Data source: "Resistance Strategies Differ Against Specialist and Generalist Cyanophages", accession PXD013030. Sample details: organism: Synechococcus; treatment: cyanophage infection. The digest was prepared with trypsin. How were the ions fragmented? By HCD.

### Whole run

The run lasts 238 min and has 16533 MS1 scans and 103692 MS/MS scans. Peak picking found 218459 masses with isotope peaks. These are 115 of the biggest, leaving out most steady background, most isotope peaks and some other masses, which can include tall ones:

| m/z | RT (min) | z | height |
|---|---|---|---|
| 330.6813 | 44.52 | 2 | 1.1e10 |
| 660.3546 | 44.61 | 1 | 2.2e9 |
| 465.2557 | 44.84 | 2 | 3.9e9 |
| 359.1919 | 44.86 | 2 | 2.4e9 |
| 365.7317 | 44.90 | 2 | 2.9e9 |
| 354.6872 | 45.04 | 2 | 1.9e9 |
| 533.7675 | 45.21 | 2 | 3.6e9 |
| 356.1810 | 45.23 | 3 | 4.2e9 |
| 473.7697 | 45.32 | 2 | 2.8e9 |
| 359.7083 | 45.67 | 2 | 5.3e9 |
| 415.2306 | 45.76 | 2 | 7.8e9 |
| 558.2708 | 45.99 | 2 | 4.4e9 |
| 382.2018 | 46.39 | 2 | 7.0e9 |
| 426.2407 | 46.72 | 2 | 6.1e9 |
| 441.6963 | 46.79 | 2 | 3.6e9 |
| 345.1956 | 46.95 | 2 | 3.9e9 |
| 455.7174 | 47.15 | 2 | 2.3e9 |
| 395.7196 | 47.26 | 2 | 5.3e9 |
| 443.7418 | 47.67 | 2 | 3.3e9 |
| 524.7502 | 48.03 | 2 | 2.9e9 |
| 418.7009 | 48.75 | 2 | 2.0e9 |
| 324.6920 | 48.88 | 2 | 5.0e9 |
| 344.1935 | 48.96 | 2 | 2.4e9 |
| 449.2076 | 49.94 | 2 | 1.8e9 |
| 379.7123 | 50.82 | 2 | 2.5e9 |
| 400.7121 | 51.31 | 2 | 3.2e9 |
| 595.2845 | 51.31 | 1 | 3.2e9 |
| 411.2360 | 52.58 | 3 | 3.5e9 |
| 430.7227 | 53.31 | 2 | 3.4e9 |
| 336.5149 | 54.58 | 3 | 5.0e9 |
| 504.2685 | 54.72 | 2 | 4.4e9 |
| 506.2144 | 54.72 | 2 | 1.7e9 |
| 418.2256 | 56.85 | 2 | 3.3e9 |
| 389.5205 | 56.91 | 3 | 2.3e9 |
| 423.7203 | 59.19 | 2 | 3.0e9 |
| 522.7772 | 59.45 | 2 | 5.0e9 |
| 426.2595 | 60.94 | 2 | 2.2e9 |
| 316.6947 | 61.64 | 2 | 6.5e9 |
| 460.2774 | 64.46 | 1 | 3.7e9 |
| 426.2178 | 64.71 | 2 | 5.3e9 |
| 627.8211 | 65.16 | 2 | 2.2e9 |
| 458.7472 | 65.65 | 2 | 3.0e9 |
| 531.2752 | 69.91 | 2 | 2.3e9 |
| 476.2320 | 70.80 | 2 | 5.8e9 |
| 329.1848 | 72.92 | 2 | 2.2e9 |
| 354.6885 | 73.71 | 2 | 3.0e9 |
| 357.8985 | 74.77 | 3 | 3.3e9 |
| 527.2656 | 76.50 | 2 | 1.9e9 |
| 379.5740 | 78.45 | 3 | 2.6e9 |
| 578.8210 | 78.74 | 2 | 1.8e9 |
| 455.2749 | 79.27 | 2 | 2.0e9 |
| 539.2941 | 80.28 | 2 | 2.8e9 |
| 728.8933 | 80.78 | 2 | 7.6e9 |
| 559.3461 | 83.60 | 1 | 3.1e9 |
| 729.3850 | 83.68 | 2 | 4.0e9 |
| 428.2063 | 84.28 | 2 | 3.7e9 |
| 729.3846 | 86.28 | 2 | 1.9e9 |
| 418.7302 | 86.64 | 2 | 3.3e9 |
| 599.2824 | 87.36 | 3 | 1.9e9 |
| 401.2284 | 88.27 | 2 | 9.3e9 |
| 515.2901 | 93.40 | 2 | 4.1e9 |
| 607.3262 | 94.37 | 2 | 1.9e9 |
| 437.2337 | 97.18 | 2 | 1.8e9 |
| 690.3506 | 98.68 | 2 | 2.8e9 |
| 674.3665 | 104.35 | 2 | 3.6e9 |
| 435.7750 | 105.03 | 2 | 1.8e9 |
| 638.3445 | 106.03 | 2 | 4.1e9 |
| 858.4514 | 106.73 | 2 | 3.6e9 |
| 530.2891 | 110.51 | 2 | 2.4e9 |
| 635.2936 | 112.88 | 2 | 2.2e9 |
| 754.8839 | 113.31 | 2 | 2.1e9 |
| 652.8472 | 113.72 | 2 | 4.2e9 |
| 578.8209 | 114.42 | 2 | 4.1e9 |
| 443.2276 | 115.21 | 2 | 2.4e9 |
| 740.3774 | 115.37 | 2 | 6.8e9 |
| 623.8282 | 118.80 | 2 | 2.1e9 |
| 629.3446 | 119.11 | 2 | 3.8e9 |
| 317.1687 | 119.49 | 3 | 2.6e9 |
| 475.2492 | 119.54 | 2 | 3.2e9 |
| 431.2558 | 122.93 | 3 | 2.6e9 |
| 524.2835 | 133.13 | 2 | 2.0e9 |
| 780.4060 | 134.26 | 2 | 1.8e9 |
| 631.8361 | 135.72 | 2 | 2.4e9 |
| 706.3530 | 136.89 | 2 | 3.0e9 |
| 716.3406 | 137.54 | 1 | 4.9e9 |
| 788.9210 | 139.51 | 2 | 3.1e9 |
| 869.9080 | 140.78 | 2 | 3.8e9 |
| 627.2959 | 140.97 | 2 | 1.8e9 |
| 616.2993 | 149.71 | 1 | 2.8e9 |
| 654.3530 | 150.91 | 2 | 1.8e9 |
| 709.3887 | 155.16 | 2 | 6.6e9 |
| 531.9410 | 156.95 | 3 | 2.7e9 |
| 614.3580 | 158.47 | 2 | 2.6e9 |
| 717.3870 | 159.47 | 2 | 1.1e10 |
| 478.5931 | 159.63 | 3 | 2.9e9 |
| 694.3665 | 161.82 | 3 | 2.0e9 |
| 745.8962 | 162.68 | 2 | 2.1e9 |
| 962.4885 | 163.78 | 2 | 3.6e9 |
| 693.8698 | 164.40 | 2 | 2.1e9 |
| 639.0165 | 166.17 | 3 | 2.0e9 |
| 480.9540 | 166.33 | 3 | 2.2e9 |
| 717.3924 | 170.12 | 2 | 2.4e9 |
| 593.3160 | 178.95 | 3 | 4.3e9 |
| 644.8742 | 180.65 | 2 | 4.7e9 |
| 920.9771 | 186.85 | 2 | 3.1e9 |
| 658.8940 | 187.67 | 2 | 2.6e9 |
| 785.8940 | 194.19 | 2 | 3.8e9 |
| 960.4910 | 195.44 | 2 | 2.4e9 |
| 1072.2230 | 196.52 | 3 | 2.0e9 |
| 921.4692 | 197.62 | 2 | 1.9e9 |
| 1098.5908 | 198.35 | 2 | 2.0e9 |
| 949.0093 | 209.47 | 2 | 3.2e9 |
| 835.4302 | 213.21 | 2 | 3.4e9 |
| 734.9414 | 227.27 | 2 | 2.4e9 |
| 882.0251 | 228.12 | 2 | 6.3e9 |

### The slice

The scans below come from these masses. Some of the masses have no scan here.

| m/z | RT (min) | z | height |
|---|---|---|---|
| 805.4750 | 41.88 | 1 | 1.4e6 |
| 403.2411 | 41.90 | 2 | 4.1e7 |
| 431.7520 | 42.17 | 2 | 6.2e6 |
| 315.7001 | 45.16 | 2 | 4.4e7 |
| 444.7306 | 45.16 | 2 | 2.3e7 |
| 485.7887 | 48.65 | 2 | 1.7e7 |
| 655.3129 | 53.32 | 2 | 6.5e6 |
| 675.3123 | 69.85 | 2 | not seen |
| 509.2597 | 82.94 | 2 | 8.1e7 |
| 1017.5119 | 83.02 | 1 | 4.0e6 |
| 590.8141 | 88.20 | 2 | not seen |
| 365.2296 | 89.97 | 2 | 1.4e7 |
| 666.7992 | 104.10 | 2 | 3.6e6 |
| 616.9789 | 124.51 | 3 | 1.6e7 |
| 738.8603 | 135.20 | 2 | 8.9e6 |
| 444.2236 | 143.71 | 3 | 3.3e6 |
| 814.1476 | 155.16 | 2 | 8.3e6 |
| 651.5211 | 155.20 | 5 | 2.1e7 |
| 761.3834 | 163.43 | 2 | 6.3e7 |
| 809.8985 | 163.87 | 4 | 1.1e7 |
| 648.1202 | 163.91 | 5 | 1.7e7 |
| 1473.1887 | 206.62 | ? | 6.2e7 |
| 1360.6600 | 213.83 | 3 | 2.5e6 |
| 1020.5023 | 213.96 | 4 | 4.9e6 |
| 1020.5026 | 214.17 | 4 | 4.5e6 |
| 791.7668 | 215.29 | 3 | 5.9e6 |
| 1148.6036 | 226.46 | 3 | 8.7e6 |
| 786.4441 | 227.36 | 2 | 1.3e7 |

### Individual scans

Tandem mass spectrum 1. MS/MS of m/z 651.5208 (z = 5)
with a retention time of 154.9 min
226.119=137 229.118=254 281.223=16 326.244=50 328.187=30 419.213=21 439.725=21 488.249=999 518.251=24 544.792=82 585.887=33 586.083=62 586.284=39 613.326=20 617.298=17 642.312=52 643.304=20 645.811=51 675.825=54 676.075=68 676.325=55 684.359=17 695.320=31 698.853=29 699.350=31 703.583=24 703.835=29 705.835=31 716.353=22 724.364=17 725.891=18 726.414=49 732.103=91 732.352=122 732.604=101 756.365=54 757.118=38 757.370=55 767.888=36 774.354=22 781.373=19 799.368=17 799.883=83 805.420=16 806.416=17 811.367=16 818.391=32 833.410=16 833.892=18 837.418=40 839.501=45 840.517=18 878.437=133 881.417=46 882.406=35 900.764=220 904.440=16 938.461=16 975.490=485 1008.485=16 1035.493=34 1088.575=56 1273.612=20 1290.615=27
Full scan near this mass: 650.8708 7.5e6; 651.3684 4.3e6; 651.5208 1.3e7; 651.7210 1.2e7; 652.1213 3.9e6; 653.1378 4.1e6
Potential peptides:
* VEVPQPDGSRFEEEILHPASPGSVYHM[Oxidation]TK isolated at M+1, probability 85%
* VEVPQPDGSRFEEEILHPASPGSVYH[Oxidation]MTK isolated at M+1, probability 5%
Fragment assignments under the best match:
| m/z | ion |
|---|---|
| 229.118 | b2 |
| 328.187 | b3 |
| 518.251 | y9(2+) |
| 585.887 | y26(5+) |
| 586.083 | y26(5+)+i |
| 586.284 | y26(5+)+2i |
| 645.811 | y12(2+) |
| 695.320 | y5 |
| 881.417 | y7 |
| 900.764 | y24(3+) |
| 904.440 | b16-H2O(2+) |
| 1035.493 | y9 |
| 1290.615 | y12 |

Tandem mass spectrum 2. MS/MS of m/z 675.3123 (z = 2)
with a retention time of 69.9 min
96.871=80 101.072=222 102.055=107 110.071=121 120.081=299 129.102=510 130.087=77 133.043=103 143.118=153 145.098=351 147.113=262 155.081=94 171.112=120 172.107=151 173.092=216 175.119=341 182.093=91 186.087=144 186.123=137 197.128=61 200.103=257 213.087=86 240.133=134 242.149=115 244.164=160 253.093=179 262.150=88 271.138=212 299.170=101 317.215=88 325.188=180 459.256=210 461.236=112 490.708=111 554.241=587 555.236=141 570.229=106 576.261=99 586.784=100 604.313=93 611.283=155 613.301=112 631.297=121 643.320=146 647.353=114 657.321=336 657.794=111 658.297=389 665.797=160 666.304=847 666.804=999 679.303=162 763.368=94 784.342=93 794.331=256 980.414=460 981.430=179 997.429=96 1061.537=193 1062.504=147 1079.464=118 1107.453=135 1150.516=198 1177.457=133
Potential peptides:
* QAAVWDEC[Carbamidomethyl]KDK, probability 99%
Fragment assignments:
| m/z | ion |
|---|---|
| 101.072 | a1 |
| 102.055 | imm(E) |
| 129.102 | y1-H2O |
| 130.087 | y1-NH3 |
| 133.043 | imm(C(cam)) |
| 147.113 | y1 |
| 172.107 | a2 |
| 182.093 | b2-H2O |
| 200.103 | b2 |
| 242.149 | internal-AAV |
| 271.138 | b3 |
| 490.708 | y7(2+) |
| 611.283 | y10(2+) |
| 666.304 | prec-H2O(2+) |
| 666.804 | prec-NH3(2+) |
| 679.303 | y5 |
| 794.331 | y6 |
| 980.414 | y7 |
| 1079.464 | y8 |
| 1150.516 | y9 |

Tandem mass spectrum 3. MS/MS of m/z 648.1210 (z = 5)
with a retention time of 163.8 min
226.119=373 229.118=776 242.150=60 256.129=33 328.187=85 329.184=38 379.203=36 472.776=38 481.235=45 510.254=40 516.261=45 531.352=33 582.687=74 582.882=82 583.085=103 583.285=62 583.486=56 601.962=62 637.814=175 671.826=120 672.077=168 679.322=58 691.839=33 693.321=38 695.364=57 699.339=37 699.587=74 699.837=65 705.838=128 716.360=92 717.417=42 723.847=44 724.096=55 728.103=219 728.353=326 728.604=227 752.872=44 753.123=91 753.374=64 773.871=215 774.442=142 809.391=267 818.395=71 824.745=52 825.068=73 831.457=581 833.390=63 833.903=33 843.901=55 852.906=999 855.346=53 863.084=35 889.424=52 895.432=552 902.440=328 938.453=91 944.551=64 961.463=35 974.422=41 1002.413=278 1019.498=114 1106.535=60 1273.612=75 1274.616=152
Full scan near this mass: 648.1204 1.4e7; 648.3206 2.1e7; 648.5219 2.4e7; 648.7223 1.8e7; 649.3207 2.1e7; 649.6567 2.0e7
Potential peptides:
* VEVPQPDGSRFEEEILHPASPGSVYHMTK, probability 90%
Fragment assignments:
| m/z | ion |
|---|---|
| 229.118 | b2 |
| 256.129 | internal-PAS |
| 328.187 | b3 |
| 379.203 | y3 |
| 510.254 | y9(2+) |
| 516.261 | y4 |
| 582.687 | y26(5+) |
| 582.882 | y26(5+)+i |
| 583.085 | y26(5+)+2i |
| 583.285 | y26(5+)+3i |
| 637.814 | y12(2+) |
| 679.322 | y5 |
| 824.745 | y22(3+) |
| 863.084 | y23(3+) |
| 895.432 | y24(3+) |
| 1019.498 | y9 |
| 1106.535 | y10 |
| 1274.616 | y12 |

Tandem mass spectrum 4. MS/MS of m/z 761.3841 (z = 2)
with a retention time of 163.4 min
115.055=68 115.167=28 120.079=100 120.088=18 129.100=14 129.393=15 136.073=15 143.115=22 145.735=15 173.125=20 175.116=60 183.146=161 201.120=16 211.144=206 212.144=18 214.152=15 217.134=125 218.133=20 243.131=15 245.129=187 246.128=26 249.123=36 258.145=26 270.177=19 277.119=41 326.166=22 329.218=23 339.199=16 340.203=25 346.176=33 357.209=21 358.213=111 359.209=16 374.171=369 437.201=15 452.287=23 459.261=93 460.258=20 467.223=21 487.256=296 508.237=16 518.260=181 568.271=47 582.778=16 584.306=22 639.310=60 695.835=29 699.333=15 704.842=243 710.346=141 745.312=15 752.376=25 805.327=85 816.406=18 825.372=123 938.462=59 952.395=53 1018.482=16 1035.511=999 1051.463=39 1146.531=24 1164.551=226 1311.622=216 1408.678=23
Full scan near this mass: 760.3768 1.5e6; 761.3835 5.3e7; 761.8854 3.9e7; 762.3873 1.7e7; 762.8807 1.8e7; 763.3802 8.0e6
Potential peptides:
* LPFEPIDAATYER, probability 99%
Fragment assignments:
| m/z | ion |
|---|---|
| 120.079 | imm(F) |
| 175.116 | y1 |
| 183.146 | a2 |
| 211.144 | b2 |
| 217.134 | internal-PF-CO |
| 245.129 | internal-PF |
| 249.123 | internal-FE-CO |
| 277.119 | internal-FE |
| 340.203 | b3-H2O |
| 358.213 | b3 |
| 374.171 | internal-PFE |
| 459.261 | a4 |
| 467.223 | y3 |
| 487.256 | b4 |
| 518.260 | y9(2+) |
| 568.271 | y4 |
| 582.778 | y10(2+) |
| 584.306 | b5 |
| 639.310 | y5 |
| 695.835 | y12-H2O(2+) |
| 699.333 | internal-PFEPID |
| 704.842 | y12(2+) |
| 710.346 | y6 |
| 752.376 | prec-H2O(2+) |
| 825.372 | y7 |
| 938.462 | y8 |
| 1018.482 | y9-NH3 |
| 1035.511 | y9 |
| 1146.531 | y10-H2O |
| 1164.551 | y10 |
| 1311.622 | y11 |
| 1408.678 | y12 |

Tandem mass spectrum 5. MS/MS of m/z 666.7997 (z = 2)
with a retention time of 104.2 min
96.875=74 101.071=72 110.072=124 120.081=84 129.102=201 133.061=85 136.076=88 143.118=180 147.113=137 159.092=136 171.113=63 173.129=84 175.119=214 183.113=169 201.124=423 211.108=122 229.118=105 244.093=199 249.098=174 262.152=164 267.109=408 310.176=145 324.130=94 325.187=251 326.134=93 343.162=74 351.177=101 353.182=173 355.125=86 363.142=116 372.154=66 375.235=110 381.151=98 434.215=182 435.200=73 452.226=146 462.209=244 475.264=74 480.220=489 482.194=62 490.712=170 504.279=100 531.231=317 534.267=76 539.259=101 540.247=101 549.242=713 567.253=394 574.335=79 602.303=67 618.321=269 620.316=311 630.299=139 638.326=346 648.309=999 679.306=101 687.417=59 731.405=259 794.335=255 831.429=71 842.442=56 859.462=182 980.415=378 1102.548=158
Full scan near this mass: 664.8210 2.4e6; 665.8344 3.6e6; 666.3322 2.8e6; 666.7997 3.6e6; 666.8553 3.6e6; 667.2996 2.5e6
Relative to scan 2, the neutral mass is about 17.03 Da lighter. The peaks in common include that scan's y1, y5, y6, y7 and y7(2+).
Potential peptides:
* [Gln->pyro-Glu]-QAAVWDEC[Carbamidomethyl]KDK, probability 98%
Fragment assignments:
| m/z | ion |
|---|---|
| 101.071 | imm(Q) |
| 129.102 | y1-H2O |
| 147.113 | y1 |
| 159.092 | imm(W) |
| 325.187 | a4 |
| 353.182 | b4 |
| 482.194 | y7-NH3(2+) |
| 490.712 | y7(2+) |
| 539.259 | b5 |
| 540.247 | y8(2+) |
| 567.253 | y9-NH3(2+) |
| 679.306 | y5 |
| 794.335 | y6 |
| 980.415 | y7 |
Probably co-isolated: EVDQQLNELSR [z=2] - y1 175.119, b2 229.118, y2 262.152, y3 375.235, y4 504.279, y5 618.321, y6 731.405, y7 859.462, y9 1102.548

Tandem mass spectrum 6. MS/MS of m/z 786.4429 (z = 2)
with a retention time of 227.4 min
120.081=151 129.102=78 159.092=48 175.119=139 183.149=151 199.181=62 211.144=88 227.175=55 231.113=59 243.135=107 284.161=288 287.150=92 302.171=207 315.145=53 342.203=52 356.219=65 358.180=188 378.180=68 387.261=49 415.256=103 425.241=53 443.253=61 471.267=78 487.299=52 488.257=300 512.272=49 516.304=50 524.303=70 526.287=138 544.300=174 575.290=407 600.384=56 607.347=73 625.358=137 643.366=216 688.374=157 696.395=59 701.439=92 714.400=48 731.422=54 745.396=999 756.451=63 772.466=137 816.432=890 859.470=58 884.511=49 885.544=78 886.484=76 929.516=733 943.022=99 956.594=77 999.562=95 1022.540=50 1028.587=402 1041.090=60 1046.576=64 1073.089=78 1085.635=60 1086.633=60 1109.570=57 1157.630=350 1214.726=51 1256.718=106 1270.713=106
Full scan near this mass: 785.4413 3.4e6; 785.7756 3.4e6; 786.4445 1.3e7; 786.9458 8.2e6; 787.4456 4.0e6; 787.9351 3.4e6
Potential peptides:
* TSLLEVIAGLSGQQR, probability 99%
Fragment assignments:
| m/z | ion |
|---|---|
| 175.119 | y1 |
| 199.181 | internal-LL-CO |
| 227.175 | internal-LL |
| 243.135 | internal-LE |
| 284.161 | b3-H2O |
| 302.171 | b3 |
| 342.203 | internal-LEV |
| 356.219 | internal-LLE |
| 387.261 | a4 |
| 415.256 | b4 |
| 443.253 | internal-SLLE |
| 488.257 | y4 |
| 516.304 | a5 |
| 526.287 | b5-H2O |
| 544.300 | b5 |
| 575.290 | y5 |
| 625.358 | b6-H2O |
| 643.366 | b6 |
| 688.374 | y6 |
| 745.396 | y7 |
| 756.451 | b7 |
| 816.432 | y8 |
| 884.511 | b9 |
| 929.516 | y9 |
| 1028.587 | y10 |
| 1157.630 | y11 |
| 1270.713 | y12 |

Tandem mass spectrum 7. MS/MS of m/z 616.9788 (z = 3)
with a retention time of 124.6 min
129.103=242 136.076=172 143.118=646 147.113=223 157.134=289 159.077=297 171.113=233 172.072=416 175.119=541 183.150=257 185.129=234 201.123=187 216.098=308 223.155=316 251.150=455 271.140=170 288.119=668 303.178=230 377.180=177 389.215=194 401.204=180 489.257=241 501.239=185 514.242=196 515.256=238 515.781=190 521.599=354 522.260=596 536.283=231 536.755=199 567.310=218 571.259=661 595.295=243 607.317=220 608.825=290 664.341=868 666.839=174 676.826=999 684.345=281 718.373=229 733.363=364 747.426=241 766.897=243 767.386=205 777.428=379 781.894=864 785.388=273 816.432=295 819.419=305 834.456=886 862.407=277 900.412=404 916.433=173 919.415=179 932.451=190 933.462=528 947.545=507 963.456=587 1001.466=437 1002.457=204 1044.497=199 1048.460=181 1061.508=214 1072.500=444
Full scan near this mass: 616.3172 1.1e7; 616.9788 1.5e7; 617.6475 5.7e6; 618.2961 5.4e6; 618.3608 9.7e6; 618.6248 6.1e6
Potential peptides:
* HLDAVAGIATDTLGHSDR, probability 99%
Fragment assignments:
| m/z | ion |
|---|---|
| 175.119 | y1 |
| 223.155 | a2 |
| 251.150 | b2 |
| 288.119 | internal-ATD |
| 377.180 | y3 |
| 389.215 | b8(2+) |
| 401.204 | internal-IATD |
| 501.239 | y9(2+) |
| 514.242 | y4 |
| 536.283 | b5 |
| 536.755 | y10(2+) |
| 571.259 | y5 |
| 607.317 | b6 |
| 664.341 | b7 |
| 684.345 | y6 |
| 733.363 | y15-H2O(2+) |
| 767.386 | y7-H2O |
| 777.428 | b8 |
| 785.388 | y7 |
| 900.412 | y8 |
| 1001.466 | y9 |
| 1072.500 | y10 |

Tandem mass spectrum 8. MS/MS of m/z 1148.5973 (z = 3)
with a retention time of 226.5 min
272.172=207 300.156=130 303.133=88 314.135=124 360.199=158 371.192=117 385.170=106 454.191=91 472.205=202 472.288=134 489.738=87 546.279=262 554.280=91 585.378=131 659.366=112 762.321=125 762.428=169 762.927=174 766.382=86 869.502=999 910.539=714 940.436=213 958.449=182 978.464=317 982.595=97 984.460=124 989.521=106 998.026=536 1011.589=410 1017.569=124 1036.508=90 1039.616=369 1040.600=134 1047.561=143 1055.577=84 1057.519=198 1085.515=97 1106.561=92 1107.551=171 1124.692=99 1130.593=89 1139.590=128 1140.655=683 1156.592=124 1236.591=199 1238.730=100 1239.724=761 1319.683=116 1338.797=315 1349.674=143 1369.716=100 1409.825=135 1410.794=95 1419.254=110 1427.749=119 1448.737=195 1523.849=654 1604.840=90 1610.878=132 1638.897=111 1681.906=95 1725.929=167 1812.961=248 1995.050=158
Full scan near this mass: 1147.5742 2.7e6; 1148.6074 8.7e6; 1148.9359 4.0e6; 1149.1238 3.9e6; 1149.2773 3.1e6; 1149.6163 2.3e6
Potential peptides:
* LQALDNYFAAEIVPTDASPSTNLTPEVLSLPR isolated at M+1, probability 90%
Fragment assignments:
| m/z | ion |
|---|---|
| 272.172 | y2 |
| 300.156 | internal-ALD |
| 303.133 | internal-STN |
| 314.135 | internal-PTD |
| 385.170 | internal-PTDA |
| 472.205 | internal-PTDAS |
| 472.288 | y4 |
| 585.378 | y5 |
| 762.428 | y14(2+) |
| 762.927 | y14(2+)+i |
| 910.539 | y8 |
| 989.521 | y19-NH3(2+) |
| 998.026 | y19(2+) |
| 1011.589 | y9 |
| 1036.508 | b9 |
| 1047.561 | y20(2+) |
| 1107.551 | b10 |
| 1236.591 | b11 |
| 1238.730 | y11 |
| 1239.724 | y11+i |
| 1349.674 | b12 |
| 1448.737 | b13 |
| 1523.849 | y14 |
| 1610.878 | y15 |
| 1681.906 | y16 |
| 1995.050 | y19 |

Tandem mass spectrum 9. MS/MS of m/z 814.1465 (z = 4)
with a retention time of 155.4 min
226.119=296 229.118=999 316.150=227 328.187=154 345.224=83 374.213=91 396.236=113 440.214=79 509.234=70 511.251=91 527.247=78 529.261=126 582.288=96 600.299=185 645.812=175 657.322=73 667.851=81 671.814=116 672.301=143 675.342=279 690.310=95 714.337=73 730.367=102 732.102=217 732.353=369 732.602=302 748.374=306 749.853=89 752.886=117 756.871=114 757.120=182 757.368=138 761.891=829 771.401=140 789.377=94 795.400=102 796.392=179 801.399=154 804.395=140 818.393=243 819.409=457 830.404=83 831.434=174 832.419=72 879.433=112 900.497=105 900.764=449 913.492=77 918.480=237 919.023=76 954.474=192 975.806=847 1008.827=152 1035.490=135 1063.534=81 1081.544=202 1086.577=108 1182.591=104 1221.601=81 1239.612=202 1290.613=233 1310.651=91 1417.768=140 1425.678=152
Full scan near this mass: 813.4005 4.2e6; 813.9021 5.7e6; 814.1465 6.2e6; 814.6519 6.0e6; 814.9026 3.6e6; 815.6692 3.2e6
Potential peptides:
* VEVPQPDGSRFEEEILHPASPGSVYHM[Oxidation]TK isolated at M+1, probability 30%
* VEVPQPDGSRFEEEILHPASP[Oxidation]GSVYHMTK isolated at M+1, probability 15%
* VEVPQ[Deamidated]PDGSRFEEEILHPASPGSVYHM[Oxidation]TK, probability 5%
Fragment assignments under the best match:
| m/z | ion |
|---|---|
| 229.118 | b2 |
| 328.187 | b3 |
| 645.812 | y12(2+) |
| 714.337 | y13(2+) |
| 732.102 | y26(4+) |
| 732.353 | y26(4+)+i |
| 732.602 | y26(4+)+2i |
| 756.871 | y27(4+) |
| 757.120 | y27(4+)+i |
| 757.368 | y27(4+)+2i |
| 804.395 | b8-H2O |
| 900.764 | y24(3+) |
| 975.806 | y26(3+) |
| 1008.827 | y27(3+) |
| 1035.490 | y9 |
| 1290.613 | y12 |

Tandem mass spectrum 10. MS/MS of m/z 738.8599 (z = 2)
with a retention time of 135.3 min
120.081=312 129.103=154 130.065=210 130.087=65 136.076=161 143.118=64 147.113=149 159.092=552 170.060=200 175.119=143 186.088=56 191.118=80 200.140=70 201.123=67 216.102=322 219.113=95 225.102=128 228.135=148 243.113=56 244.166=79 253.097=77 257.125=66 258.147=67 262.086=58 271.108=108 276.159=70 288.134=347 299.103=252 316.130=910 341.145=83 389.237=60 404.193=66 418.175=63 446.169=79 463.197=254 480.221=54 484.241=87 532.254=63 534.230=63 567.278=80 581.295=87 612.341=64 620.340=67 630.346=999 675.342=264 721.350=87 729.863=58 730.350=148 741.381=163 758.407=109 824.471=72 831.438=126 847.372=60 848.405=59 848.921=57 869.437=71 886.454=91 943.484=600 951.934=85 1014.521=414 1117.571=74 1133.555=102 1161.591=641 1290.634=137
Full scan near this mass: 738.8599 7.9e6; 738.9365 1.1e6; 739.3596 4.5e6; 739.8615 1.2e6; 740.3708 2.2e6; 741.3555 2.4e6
Potential peptides:
* WEFAGQQPGSLEK, probability 99%
Fragment assignments:
| m/z | ion |
|---|---|
| 120.081 | imm(F) |
| 129.103 | y1-H2O |
| 130.087 | y1-NH3 |
| 147.113 | y1 |
| 159.092 | imm(W) |
| 186.088 | internal-GQ |
| 191.118 | internal-FA-CO |
| 201.123 | internal-SL |
| 219.113 | internal-FA |
| 257.125 | internal-QQ |
| 258.147 | y2-H2O |
| 276.159 | y2 |
| 288.134 | a2 |
| 316.130 | b2 |
| 389.237 | y3 |
| 404.193 | internal-FAGQ |
| 463.197 | b3 |
| 484.241 | internal-PGSLE |
| 534.230 | b4 |
| 581.295 | y11(2+) |
| 612.341 | y6-H2O |
| 630.346 | y6 |
| 730.350 | prec-NH3(2+) |
| 741.381 | y7-NH3 |
| 758.407 | y7 |
| 847.372 | b7 |
| 869.437 | y8-NH3 |
| 943.484 | y9 |
| 1014.521 | y10 |
| 1161.591 | y11 |
| 1290.634 | y12 |

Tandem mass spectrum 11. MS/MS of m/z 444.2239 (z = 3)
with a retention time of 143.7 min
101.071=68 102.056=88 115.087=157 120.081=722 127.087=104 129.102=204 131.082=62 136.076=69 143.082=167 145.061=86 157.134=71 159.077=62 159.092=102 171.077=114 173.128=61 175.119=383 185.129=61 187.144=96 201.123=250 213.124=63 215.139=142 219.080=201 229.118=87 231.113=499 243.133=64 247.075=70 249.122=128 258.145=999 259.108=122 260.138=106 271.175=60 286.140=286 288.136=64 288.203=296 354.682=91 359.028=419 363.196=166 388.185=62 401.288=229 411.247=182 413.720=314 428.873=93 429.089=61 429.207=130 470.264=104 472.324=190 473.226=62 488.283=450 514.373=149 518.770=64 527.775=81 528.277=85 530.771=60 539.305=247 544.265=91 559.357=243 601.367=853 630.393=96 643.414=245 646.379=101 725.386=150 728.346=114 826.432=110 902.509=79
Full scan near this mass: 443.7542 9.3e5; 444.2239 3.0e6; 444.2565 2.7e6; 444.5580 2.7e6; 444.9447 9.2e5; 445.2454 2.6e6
Potential peptides:
* EFDLTWQHVR, probability 99%
Fragment assignments:
| m/z | ion |
|---|---|
| 101.071 | imm(Q) |
| 102.056 | a1 |
| 120.081 | imm(F) |
| 159.092 | imm(W) |
| 175.119 | y1 |
| 249.122 | a2 |
| 259.108 | b2-H2O |
| 354.682 | y5-NH3(2+) |
| 363.196 | y5(2+) |
| 411.247 | y3 |
| 413.720 | y6(2+) |
| 470.264 | y7(2+) |
| 518.770 | y8-H2O(2+) |
| 527.775 | y8(2+) |
| 528.277 | y8(2+)+i |
| 539.305 | y4 |
| 725.386 | y5 |
| 826.432 | y6 |

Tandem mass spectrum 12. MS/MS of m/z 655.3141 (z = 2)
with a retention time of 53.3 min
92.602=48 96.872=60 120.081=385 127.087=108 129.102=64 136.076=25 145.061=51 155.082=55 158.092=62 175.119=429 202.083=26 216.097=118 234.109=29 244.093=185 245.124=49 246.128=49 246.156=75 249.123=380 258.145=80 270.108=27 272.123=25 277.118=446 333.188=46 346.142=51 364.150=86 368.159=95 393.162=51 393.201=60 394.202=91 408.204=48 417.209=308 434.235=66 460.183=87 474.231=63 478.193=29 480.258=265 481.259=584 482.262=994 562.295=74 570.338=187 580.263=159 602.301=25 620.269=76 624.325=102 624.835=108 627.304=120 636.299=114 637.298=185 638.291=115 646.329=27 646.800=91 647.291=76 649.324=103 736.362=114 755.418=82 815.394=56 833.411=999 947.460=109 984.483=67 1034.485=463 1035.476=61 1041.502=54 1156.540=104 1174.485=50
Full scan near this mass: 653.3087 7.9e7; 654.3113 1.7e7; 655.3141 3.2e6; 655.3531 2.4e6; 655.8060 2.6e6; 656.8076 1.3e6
Potential peptides:
* GPNGGGN[Deamidated]GQPQVAR, probability 60%
Fragment assignments:
| m/z | ion |
|---|---|
| 127.087 | a2 |
| 155.082 | b2 |
| 158.092 | y1-NH3 |
| 175.119 | y1 |
| 246.156 | y2 |
| 570.338 | y5 |
| 646.800 | prec-NH3(2+) |
| 755.418 | y7 |
| 984.483 | y10 |
| 1041.502 | y11 |

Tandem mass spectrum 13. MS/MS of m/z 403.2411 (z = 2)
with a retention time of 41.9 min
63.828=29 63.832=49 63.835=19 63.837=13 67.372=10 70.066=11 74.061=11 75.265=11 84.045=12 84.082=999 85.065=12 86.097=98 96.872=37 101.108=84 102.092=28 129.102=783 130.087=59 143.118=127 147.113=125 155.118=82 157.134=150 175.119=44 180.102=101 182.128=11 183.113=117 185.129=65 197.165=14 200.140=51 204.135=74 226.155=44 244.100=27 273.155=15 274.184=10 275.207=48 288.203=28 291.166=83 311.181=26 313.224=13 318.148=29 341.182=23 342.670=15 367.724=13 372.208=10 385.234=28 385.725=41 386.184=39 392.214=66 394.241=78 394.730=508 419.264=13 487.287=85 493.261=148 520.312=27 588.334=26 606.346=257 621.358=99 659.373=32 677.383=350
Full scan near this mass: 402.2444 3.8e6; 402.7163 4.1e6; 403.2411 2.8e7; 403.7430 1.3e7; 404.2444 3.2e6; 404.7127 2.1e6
Potential peptides:
* KALTTSGK, probability 90%
Fragment assignments:
| m/z | ion |
|---|---|
| 74.061 | imm(T) |
| 84.082 | imm(K-NH3) |
| 86.097 | imm(L/I) |
| 101.108 | a1 |
| 129.102 | y1-H2O |
| 130.087 | y1-NH3 |
| 147.113 | y1 |
| 157.134 | internal-AL-CO |
| 182.128 | b2-H2O |
| 183.113 | b2-NH3 |
| 185.129 | internal-AL |
| 200.140 | b2 |
| 204.135 | y2 |
| 273.155 | y3-H2O |
| 291.166 | y3 |
| 313.224 | b3 |
| 392.214 | y4 |
| 394.241 | prec-H2O(2+) |
| 394.730 | prec-NH3(2+) |
| 493.261 | y5 |
| 588.334 | y6-H2O |
| 606.346 | y6 |
| 659.373 | b7 |
| 677.383 | y7 |

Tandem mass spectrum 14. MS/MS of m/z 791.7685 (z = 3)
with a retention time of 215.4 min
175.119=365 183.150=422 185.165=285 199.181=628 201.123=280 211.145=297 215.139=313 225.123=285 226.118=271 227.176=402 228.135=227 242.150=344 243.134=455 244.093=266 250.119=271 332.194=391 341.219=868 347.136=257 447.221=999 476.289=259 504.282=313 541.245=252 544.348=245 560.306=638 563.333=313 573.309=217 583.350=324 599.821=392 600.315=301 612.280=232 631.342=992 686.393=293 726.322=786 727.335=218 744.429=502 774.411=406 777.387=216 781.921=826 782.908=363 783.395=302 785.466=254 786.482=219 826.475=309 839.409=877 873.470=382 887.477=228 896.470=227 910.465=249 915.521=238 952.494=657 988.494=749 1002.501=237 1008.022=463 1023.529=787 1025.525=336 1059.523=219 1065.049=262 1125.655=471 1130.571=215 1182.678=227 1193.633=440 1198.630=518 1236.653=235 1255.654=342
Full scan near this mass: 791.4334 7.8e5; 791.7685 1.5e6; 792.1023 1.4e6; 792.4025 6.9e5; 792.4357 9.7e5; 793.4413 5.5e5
Potential peptides:
* ELIQVSGVGPQAGLALLNAC[Carbamidomethyl]AYK isolated at M+1, probability 90%
Fragment assignments:
| m/z | ion |
|---|---|
| 215.139 | a2 |
| 225.123 | b2-H2O |
| 242.150 | internal-AGL |
| 243.134 | b2 |
| 341.219 | internal-IQV |
| 541.245 | y4 |
| 560.306 | y10-NH3(2+) |
| 583.350 | b5 |
| 612.280 | y5 |
| 726.322 | y6 |
| 826.475 | b8 |
| 839.409 | y7 |
| 952.494 | y8 |
| 1023.529 | y9 |
| 1193.633 | y11 |
| 1236.653 | b13 |

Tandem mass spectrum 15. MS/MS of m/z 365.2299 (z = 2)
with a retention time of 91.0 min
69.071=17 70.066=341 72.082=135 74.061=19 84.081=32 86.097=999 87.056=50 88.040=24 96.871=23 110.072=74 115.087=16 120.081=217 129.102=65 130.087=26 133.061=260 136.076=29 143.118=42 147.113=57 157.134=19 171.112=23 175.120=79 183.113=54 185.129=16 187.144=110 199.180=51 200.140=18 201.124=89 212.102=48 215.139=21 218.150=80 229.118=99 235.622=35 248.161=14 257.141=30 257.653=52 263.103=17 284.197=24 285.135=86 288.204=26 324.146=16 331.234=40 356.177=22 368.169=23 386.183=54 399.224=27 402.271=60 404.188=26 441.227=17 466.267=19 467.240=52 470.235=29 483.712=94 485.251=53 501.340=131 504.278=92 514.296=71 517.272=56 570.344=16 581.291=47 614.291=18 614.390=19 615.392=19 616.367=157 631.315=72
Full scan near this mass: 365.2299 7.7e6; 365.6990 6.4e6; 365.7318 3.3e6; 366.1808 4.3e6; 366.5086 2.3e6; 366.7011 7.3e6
Potential peptides:
* LDVALAK, probability 99%
Fragment assignments:
| m/z | ion |
|---|---|
| 72.082 | imm(V) |
| 84.081 | imm(K-NH3) |
| 86.097 | imm(L/I) |
| 88.040 | imm(D) |
| 129.102 | y1-H2O |
| 130.087 | y1-NH3 |
| 143.118 | internal-VA-CO |
| 147.113 | y1 |
| 157.134 | internal-AL-CO |
| 171.112 | internal-VA |
| 185.129 | internal-AL |
| 200.140 | y2-H2O |
| 201.124 | a2 |
| 218.150 | y2 |
| 229.118 | b2 |
| 284.197 | internal-VAL |
| 331.234 | y3 |
| 399.224 | b4 |
| 402.271 | y4 |
| 501.340 | y5 |
| 616.367 | y6 |

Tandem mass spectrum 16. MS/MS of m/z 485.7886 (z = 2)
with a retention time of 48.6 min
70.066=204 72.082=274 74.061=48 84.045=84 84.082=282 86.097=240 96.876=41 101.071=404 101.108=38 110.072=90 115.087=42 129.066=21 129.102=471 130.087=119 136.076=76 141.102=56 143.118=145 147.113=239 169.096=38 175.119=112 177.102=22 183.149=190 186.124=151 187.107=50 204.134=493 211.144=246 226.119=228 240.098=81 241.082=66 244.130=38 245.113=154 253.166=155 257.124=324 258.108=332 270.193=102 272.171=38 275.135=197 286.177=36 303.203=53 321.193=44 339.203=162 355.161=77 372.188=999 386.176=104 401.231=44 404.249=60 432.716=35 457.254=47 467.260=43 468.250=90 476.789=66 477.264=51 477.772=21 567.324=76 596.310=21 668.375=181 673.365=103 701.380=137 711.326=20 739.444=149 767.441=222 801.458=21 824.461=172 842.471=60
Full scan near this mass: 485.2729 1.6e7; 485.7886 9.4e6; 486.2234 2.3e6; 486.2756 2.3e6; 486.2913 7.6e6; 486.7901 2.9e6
Potential peptides:
* IRPAETVGK, probability 99%
Fragment assignments:
| m/z | ion |
|---|---|
| 70.066 | imm(P) |
| 72.082 | imm(V) |
| 74.061 | imm(T) |
| 84.045 | imm(E-H2O) |
| 84.082 | imm(K-NH3) |
| 86.097 | imm(L/I) |
| 101.108 | imm(K) |
| 129.102 | y1-H2O |
| 130.087 | y1-NH3 |
| 147.113 | y1 |
| 186.124 | y2-H2O |
| 187.107 | y2-NH3 |
| 204.134 | y2 |
| 253.166 | b2-NH3 |
| 270.193 | b2 |
| 286.177 | y3-NH3 |
| 303.203 | y3 |
| 404.249 | y4 |
| 476.789 | prec-H2O(2+) |
| 567.324 | b5 |
| 668.375 | b6 |
| 701.380 | y7 |
| 739.444 | a7 |
| 767.441 | b7 |
| 824.461 | b8 |

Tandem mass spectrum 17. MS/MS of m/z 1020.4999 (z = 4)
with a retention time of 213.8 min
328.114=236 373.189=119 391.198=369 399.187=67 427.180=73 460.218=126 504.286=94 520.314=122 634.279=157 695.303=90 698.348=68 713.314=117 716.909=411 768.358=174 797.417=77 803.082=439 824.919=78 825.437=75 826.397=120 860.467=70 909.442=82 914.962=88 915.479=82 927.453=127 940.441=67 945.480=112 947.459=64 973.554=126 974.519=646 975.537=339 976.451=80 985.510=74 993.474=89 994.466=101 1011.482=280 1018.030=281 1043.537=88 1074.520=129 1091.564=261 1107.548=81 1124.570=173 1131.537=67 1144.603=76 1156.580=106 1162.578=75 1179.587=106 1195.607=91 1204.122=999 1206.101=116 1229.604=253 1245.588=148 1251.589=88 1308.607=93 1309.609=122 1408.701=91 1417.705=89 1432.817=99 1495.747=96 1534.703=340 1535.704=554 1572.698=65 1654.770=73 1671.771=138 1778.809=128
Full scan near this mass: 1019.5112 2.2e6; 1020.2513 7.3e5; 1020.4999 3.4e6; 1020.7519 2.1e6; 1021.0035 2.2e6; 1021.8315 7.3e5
Potential peptides:
* ALEGAQQASAFGNPDDVPQFSPMATDPLPQLDRPLMPR isolated at M+1, probability 85%
Fragment assignments:
| m/z | ion |
|---|---|
| 328.114 | internal-PDD |
| 373.189 | internal-PQF |
| 427.180 | internal-PDDV |
| 460.218 | internal-PQFS |
| 698.348 | b7 |
| 716.909 | y12(2+) |
| 803.082 | y21(3+) |
| 860.467 | y15(2+) |
| 909.442 | b10-H2O |
| 927.453 | b10 |
| 974.519 | y17(2+) |
| 1018.030 | y18(2+) |
| 1074.520 | b11 |
| 1091.564 | y19(2+) |
| 1131.537 | b12 |
| 1195.607 | y21-NH3(2+) |
| 1204.122 | y21(2+) |
| 1245.588 | b13 |
| 1408.701 | y25-NH3(2+) |
| 1432.817 | y12 |
| 1572.698 | b16 |
| 1671.771 | b17 |

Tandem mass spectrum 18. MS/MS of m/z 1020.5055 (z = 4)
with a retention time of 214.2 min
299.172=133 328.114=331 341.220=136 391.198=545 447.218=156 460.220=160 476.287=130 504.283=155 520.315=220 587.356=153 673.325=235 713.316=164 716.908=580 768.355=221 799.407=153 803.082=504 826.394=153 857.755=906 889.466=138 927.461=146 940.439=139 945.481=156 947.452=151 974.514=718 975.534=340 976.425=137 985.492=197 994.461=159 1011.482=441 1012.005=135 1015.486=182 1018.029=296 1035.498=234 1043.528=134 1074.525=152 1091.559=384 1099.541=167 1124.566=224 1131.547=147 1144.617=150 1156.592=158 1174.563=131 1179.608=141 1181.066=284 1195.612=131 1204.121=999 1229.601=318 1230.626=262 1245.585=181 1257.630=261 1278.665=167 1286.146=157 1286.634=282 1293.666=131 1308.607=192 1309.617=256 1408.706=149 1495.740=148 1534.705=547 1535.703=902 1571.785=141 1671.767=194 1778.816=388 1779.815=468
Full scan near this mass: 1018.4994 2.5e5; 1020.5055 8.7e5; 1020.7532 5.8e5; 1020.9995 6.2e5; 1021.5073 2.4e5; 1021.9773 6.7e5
Potential peptides:
* ALEGAQQASAFGNPDDVPQFSPMATDPLPQLDRPLMPR isolated at M+1, probability 60%
Fragment assignments:
| m/z | ion |
|---|---|
| 328.114 | internal-PDD |
| 460.220 | internal-PQFS |
| 716.908 | y12(2+) |
| 803.082 | y21(3+) |
| 927.461 | b10 |
| 974.514 | y17(2+) |
| 1018.029 | y18(2+) |
| 1074.525 | b11 |
| 1091.559 | y19(2+) |
| 1131.547 | b12 |
| 1195.612 | y21-NH3(2+) |
| 1204.121 | y21(2+) |
| 1245.585 | b13 |
| 1408.706 | y25-NH3(2+) |
| 1671.767 | b17 |

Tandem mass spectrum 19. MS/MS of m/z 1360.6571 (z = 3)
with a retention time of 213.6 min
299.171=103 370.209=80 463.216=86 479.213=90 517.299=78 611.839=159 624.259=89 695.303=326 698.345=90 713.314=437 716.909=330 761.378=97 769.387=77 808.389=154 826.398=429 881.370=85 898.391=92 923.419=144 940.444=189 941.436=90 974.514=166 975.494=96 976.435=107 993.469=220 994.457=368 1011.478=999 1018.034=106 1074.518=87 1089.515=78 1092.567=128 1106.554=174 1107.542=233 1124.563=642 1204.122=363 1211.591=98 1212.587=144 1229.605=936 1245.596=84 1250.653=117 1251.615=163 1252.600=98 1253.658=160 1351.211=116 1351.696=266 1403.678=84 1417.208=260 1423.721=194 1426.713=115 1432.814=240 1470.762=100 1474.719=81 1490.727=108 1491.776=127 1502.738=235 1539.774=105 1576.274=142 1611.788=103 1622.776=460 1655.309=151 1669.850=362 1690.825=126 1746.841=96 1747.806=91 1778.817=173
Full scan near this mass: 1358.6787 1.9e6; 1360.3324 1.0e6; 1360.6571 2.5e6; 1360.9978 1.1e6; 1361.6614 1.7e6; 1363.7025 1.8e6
Potential peptides:
* ALEGAQQASAFGNPDDVPQFSPMATDPLPQLDRPLMPR isolated at M+2, probability 90%
Fragment assignments:
| m/z | ion |
|---|---|
| 611.839 | y10(2+) |
| 698.345 | b7 |
| 716.909 | y12(2+) |
| 769.387 | b8 |
| 974.514 | y17(2+) |
| 1018.034 | y18(2+) |
| 1074.518 | b11 |
| 1204.122 | y21(2+) |
| 1245.596 | b13 |
| 1253.658 | y22(2+) |
| 1417.208 | y25(2+) |
| 1432.814 | y12 |
| 1502.738 | y27(2+) |
| 1576.274 | y28(2+) |
| 1611.788 | y29(2+) |
| 1655.309 | y30(2+) |
| 1690.825 | y31(2+) |

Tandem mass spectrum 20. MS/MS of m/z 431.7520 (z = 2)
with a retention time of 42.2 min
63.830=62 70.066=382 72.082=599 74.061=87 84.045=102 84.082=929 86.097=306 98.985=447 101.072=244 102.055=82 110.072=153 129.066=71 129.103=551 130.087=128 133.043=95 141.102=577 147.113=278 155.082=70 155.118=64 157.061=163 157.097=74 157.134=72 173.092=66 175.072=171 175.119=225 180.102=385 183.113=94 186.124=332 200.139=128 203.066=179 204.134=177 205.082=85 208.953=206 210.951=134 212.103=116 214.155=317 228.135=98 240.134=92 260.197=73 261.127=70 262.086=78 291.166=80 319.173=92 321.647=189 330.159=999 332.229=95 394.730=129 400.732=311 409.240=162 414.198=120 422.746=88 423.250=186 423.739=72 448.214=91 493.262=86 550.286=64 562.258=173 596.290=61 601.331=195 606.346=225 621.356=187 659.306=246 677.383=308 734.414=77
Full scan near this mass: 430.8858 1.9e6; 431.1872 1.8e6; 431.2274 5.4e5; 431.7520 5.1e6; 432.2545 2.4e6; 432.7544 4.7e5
Relative to scan 13, this peptide measures about 57.02 Da heavier. Shared peaks include scan 13's y1, y2, y3, y5, y6 and y7.
Potential peptides:
* [Carbamidomethyl]-KALTTSGK, probability 55%
* K[Carbamidomethyl]ALTTSGK, probability 35%
Fragment assignments under the best match:
| m/z | ion |
|---|---|
| 74.061 | imm(T) |
| 84.082 | imm(K-NH3) |
| 86.097 | imm(L/I) |
| 129.103 | y1-H2O |
| 130.087 | y1-NH3 |
| 147.113 | y1 |
| 186.124 | b1 |
| 204.134 | y2 |
| 240.134 | b2-NH3 |
| 291.166 | y3 |
| 422.746 | prec-H2O(2+) |
| 493.262 | y5 |
| 606.346 | y6 |
| 677.383 | y7 |

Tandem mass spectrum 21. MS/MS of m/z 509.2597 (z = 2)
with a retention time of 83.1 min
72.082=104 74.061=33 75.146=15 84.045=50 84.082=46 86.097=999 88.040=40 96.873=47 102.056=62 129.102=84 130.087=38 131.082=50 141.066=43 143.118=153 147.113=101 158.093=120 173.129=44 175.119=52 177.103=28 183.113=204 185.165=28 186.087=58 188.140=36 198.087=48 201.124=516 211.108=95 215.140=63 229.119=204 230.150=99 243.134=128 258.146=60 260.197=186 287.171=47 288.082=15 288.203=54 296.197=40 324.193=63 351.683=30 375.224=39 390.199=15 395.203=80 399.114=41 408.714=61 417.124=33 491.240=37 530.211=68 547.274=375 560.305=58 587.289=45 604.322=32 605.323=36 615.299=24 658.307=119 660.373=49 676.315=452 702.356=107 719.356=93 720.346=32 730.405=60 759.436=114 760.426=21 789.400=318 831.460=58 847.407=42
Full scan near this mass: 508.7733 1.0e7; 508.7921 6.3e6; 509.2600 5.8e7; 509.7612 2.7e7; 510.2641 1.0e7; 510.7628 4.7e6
Potential peptides:
* EVIEGDDLK, probability 99%
Fragment assignments:
| m/z | ion |
|---|---|
| 72.082 | imm(V) |
| 84.045 | imm(E-H2O) |
| 84.082 | imm(K-NH3) |
| 86.097 | imm(L/I) |
| 88.040 | imm(D) |
| 102.056 | a1 |
| 129.102 | y1-H2O |
| 130.087 | y1-NH3 |
| 147.113 | y1 |
| 201.124 | a2 |
| 211.108 | b2-H2O |
| 215.140 | internal-IE-CO |
| 229.119 | b2 |
| 243.134 | internal-IE |
| 260.197 | y2 |
| 288.082 | internal-GDD |
| 324.193 | b3-H2O |
| 375.224 | y3 |
| 395.203 | y7(2+) |
| 417.124 | internal-EGDD |
| 547.274 | y5 |
| 658.307 | y6-H2O |
| 676.315 | y6 |
| 789.400 | y7 |

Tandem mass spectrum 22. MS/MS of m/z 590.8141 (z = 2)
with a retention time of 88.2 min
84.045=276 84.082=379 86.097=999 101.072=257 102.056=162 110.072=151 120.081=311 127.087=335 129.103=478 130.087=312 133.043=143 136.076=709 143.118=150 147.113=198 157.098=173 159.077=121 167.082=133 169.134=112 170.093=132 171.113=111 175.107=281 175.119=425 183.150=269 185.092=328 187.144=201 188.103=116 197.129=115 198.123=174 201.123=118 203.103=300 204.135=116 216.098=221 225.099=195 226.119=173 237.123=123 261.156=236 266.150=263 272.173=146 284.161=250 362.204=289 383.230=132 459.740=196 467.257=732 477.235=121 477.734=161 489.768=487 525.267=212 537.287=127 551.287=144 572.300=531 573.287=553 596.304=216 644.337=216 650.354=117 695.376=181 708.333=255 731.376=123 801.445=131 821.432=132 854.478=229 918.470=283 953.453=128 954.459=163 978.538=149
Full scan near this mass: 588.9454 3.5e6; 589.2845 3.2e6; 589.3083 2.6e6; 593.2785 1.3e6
Potential peptides:
* TTPSVVAYTKN, probability 99%
Fragment assignments:
| m/z | ion |
|---|---|
| 84.082 | imm(K-NH3) |
| 136.076 | imm(Y) |
| 175.107 | a2 |
| 185.092 | b2-H2O |
| 203.103 | b2 |
| 261.156 | y2 |
| 266.150 | internal-PSV-H2O |
| 284.161 | internal-PSV |
| 362.204 | y3 |
| 383.230 | internal-PSVV |
| 489.768 | y9(2+) |
| 525.267 | y4 |
| 596.304 | y5 |
| 695.376 | y6 |

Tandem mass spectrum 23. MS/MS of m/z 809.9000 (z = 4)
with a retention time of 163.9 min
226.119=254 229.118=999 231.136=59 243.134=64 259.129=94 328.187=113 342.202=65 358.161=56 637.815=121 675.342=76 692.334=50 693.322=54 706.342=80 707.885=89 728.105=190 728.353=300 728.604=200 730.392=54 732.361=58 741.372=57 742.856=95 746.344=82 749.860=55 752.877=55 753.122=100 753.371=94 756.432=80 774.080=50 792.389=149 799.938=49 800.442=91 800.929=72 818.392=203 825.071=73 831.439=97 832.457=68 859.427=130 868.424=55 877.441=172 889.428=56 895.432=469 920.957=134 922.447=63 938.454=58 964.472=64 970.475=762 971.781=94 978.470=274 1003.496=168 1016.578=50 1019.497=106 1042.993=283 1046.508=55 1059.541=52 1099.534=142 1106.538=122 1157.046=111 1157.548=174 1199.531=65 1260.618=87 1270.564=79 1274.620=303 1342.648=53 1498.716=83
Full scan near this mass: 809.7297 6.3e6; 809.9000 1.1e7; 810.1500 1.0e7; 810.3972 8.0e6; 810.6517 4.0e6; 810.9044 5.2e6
Same neutral mass as scan 3, in a different charge state and at about the same time. Recurring here: scan 3's b2, b3, y9, y10, y12, y12(2+) and y24(3+).
Potential peptides:
* VEVPQPDGSRFEEEILHPASPGSVYHMTK, probability 90%
Fragment assignments:
| m/z | ion |
|---|---|
| 229.118 | b2 |
| 231.136 | y2-NH3 |
| 328.187 | b3 |
| 637.815 | y12(2+) |
| 706.342 | y13(2+) |
| 728.105 | y26(4+) |
| 728.353 | y26(4+)+i |
| 728.604 | y26(4+)+2i |
| 752.877 | y27(4+) |
| 753.122 | y27(4+)+i |
| 753.371 | y27(4+)+2i |
| 895.432 | y24(3+) |
| 922.447 | y8 |
| 970.475 | y26(3+) |
| 1003.496 | y27(3+) |
| 1019.497 | y9 |
| 1046.508 | y28(3+) |
| 1106.538 | y10 |
| 1274.620 | y12 |
| 1342.648 | y24(2+) |

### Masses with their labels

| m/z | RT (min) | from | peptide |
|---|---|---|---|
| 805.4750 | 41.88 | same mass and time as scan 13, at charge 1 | KALTTSGK |
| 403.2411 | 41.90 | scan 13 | KALTTSGK |
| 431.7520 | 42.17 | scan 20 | [Carbamidomethyl]-KALTTSGK (site uncertain) |
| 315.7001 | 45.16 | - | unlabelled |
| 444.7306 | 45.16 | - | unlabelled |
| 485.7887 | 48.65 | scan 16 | IRPAETVGK |
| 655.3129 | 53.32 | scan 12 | GPNGGGN[Deamidated]GQPQVAR (uncertain) |
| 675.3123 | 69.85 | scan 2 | QAAVWDEC[Carbamidomethyl]KDK |
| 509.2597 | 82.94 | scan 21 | EVIEGDDLK |
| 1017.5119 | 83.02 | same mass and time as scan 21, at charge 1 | EVIEGDDLK |
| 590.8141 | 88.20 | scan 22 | TTPSVVAYTKN |
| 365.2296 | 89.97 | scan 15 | LDVALAK |
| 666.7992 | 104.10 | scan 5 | [Gln->pyro-Glu]-QAAVWDEC[Carbamidomethyl]KDK |
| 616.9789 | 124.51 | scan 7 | HLDAVAGIATDTLGHSDR |
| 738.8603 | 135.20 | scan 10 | WEFAGQQPGSLEK |
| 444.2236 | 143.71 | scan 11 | EFDLTWQHVR |
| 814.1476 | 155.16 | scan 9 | VEVPQPDGSRFEEEILHPASPGSVYHM[Oxidation]TK isolated at M+1 (only a guess) |
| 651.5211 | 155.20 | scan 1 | VEVPQPDGSRFEEEILHPASPGSVYHM[Oxidation]TK isolated at M+1 (site uncertain) |
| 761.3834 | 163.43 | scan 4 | LPFEPIDAATYER |
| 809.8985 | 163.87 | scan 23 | VEVPQPDGSRFEEEILHPASPGSVYHMTK |
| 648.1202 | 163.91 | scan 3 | VEVPQPDGSRFEEEILHPASPGSVYHMTK |
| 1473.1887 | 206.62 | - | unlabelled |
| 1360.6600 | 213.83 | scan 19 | ALEGAQQASAFGNPDDVPQFSPMATDPLPQLDRPLMPR isolated at M+2 |
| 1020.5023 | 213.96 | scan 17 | ALEGAQQASAFGNPDDVPQFSPMATDPLPQLDRPLMPR isolated at M+1 |
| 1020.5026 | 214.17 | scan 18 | ALEGAQQASAFGNPDDVPQFSPMATDPLPQLDRPLMPR isolated at M+1 (uncertain) |
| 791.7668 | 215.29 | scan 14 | ELIQVSGVGPQAGLALLNAC[Carbamidomethyl]AYK isolated at M+1 |
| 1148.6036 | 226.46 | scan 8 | LQALDNYFAAEIVPTDASPSTNLTPEVLSLPR isolated at M+1 |
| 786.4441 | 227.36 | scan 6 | TSLLEVIAGLSGQQR |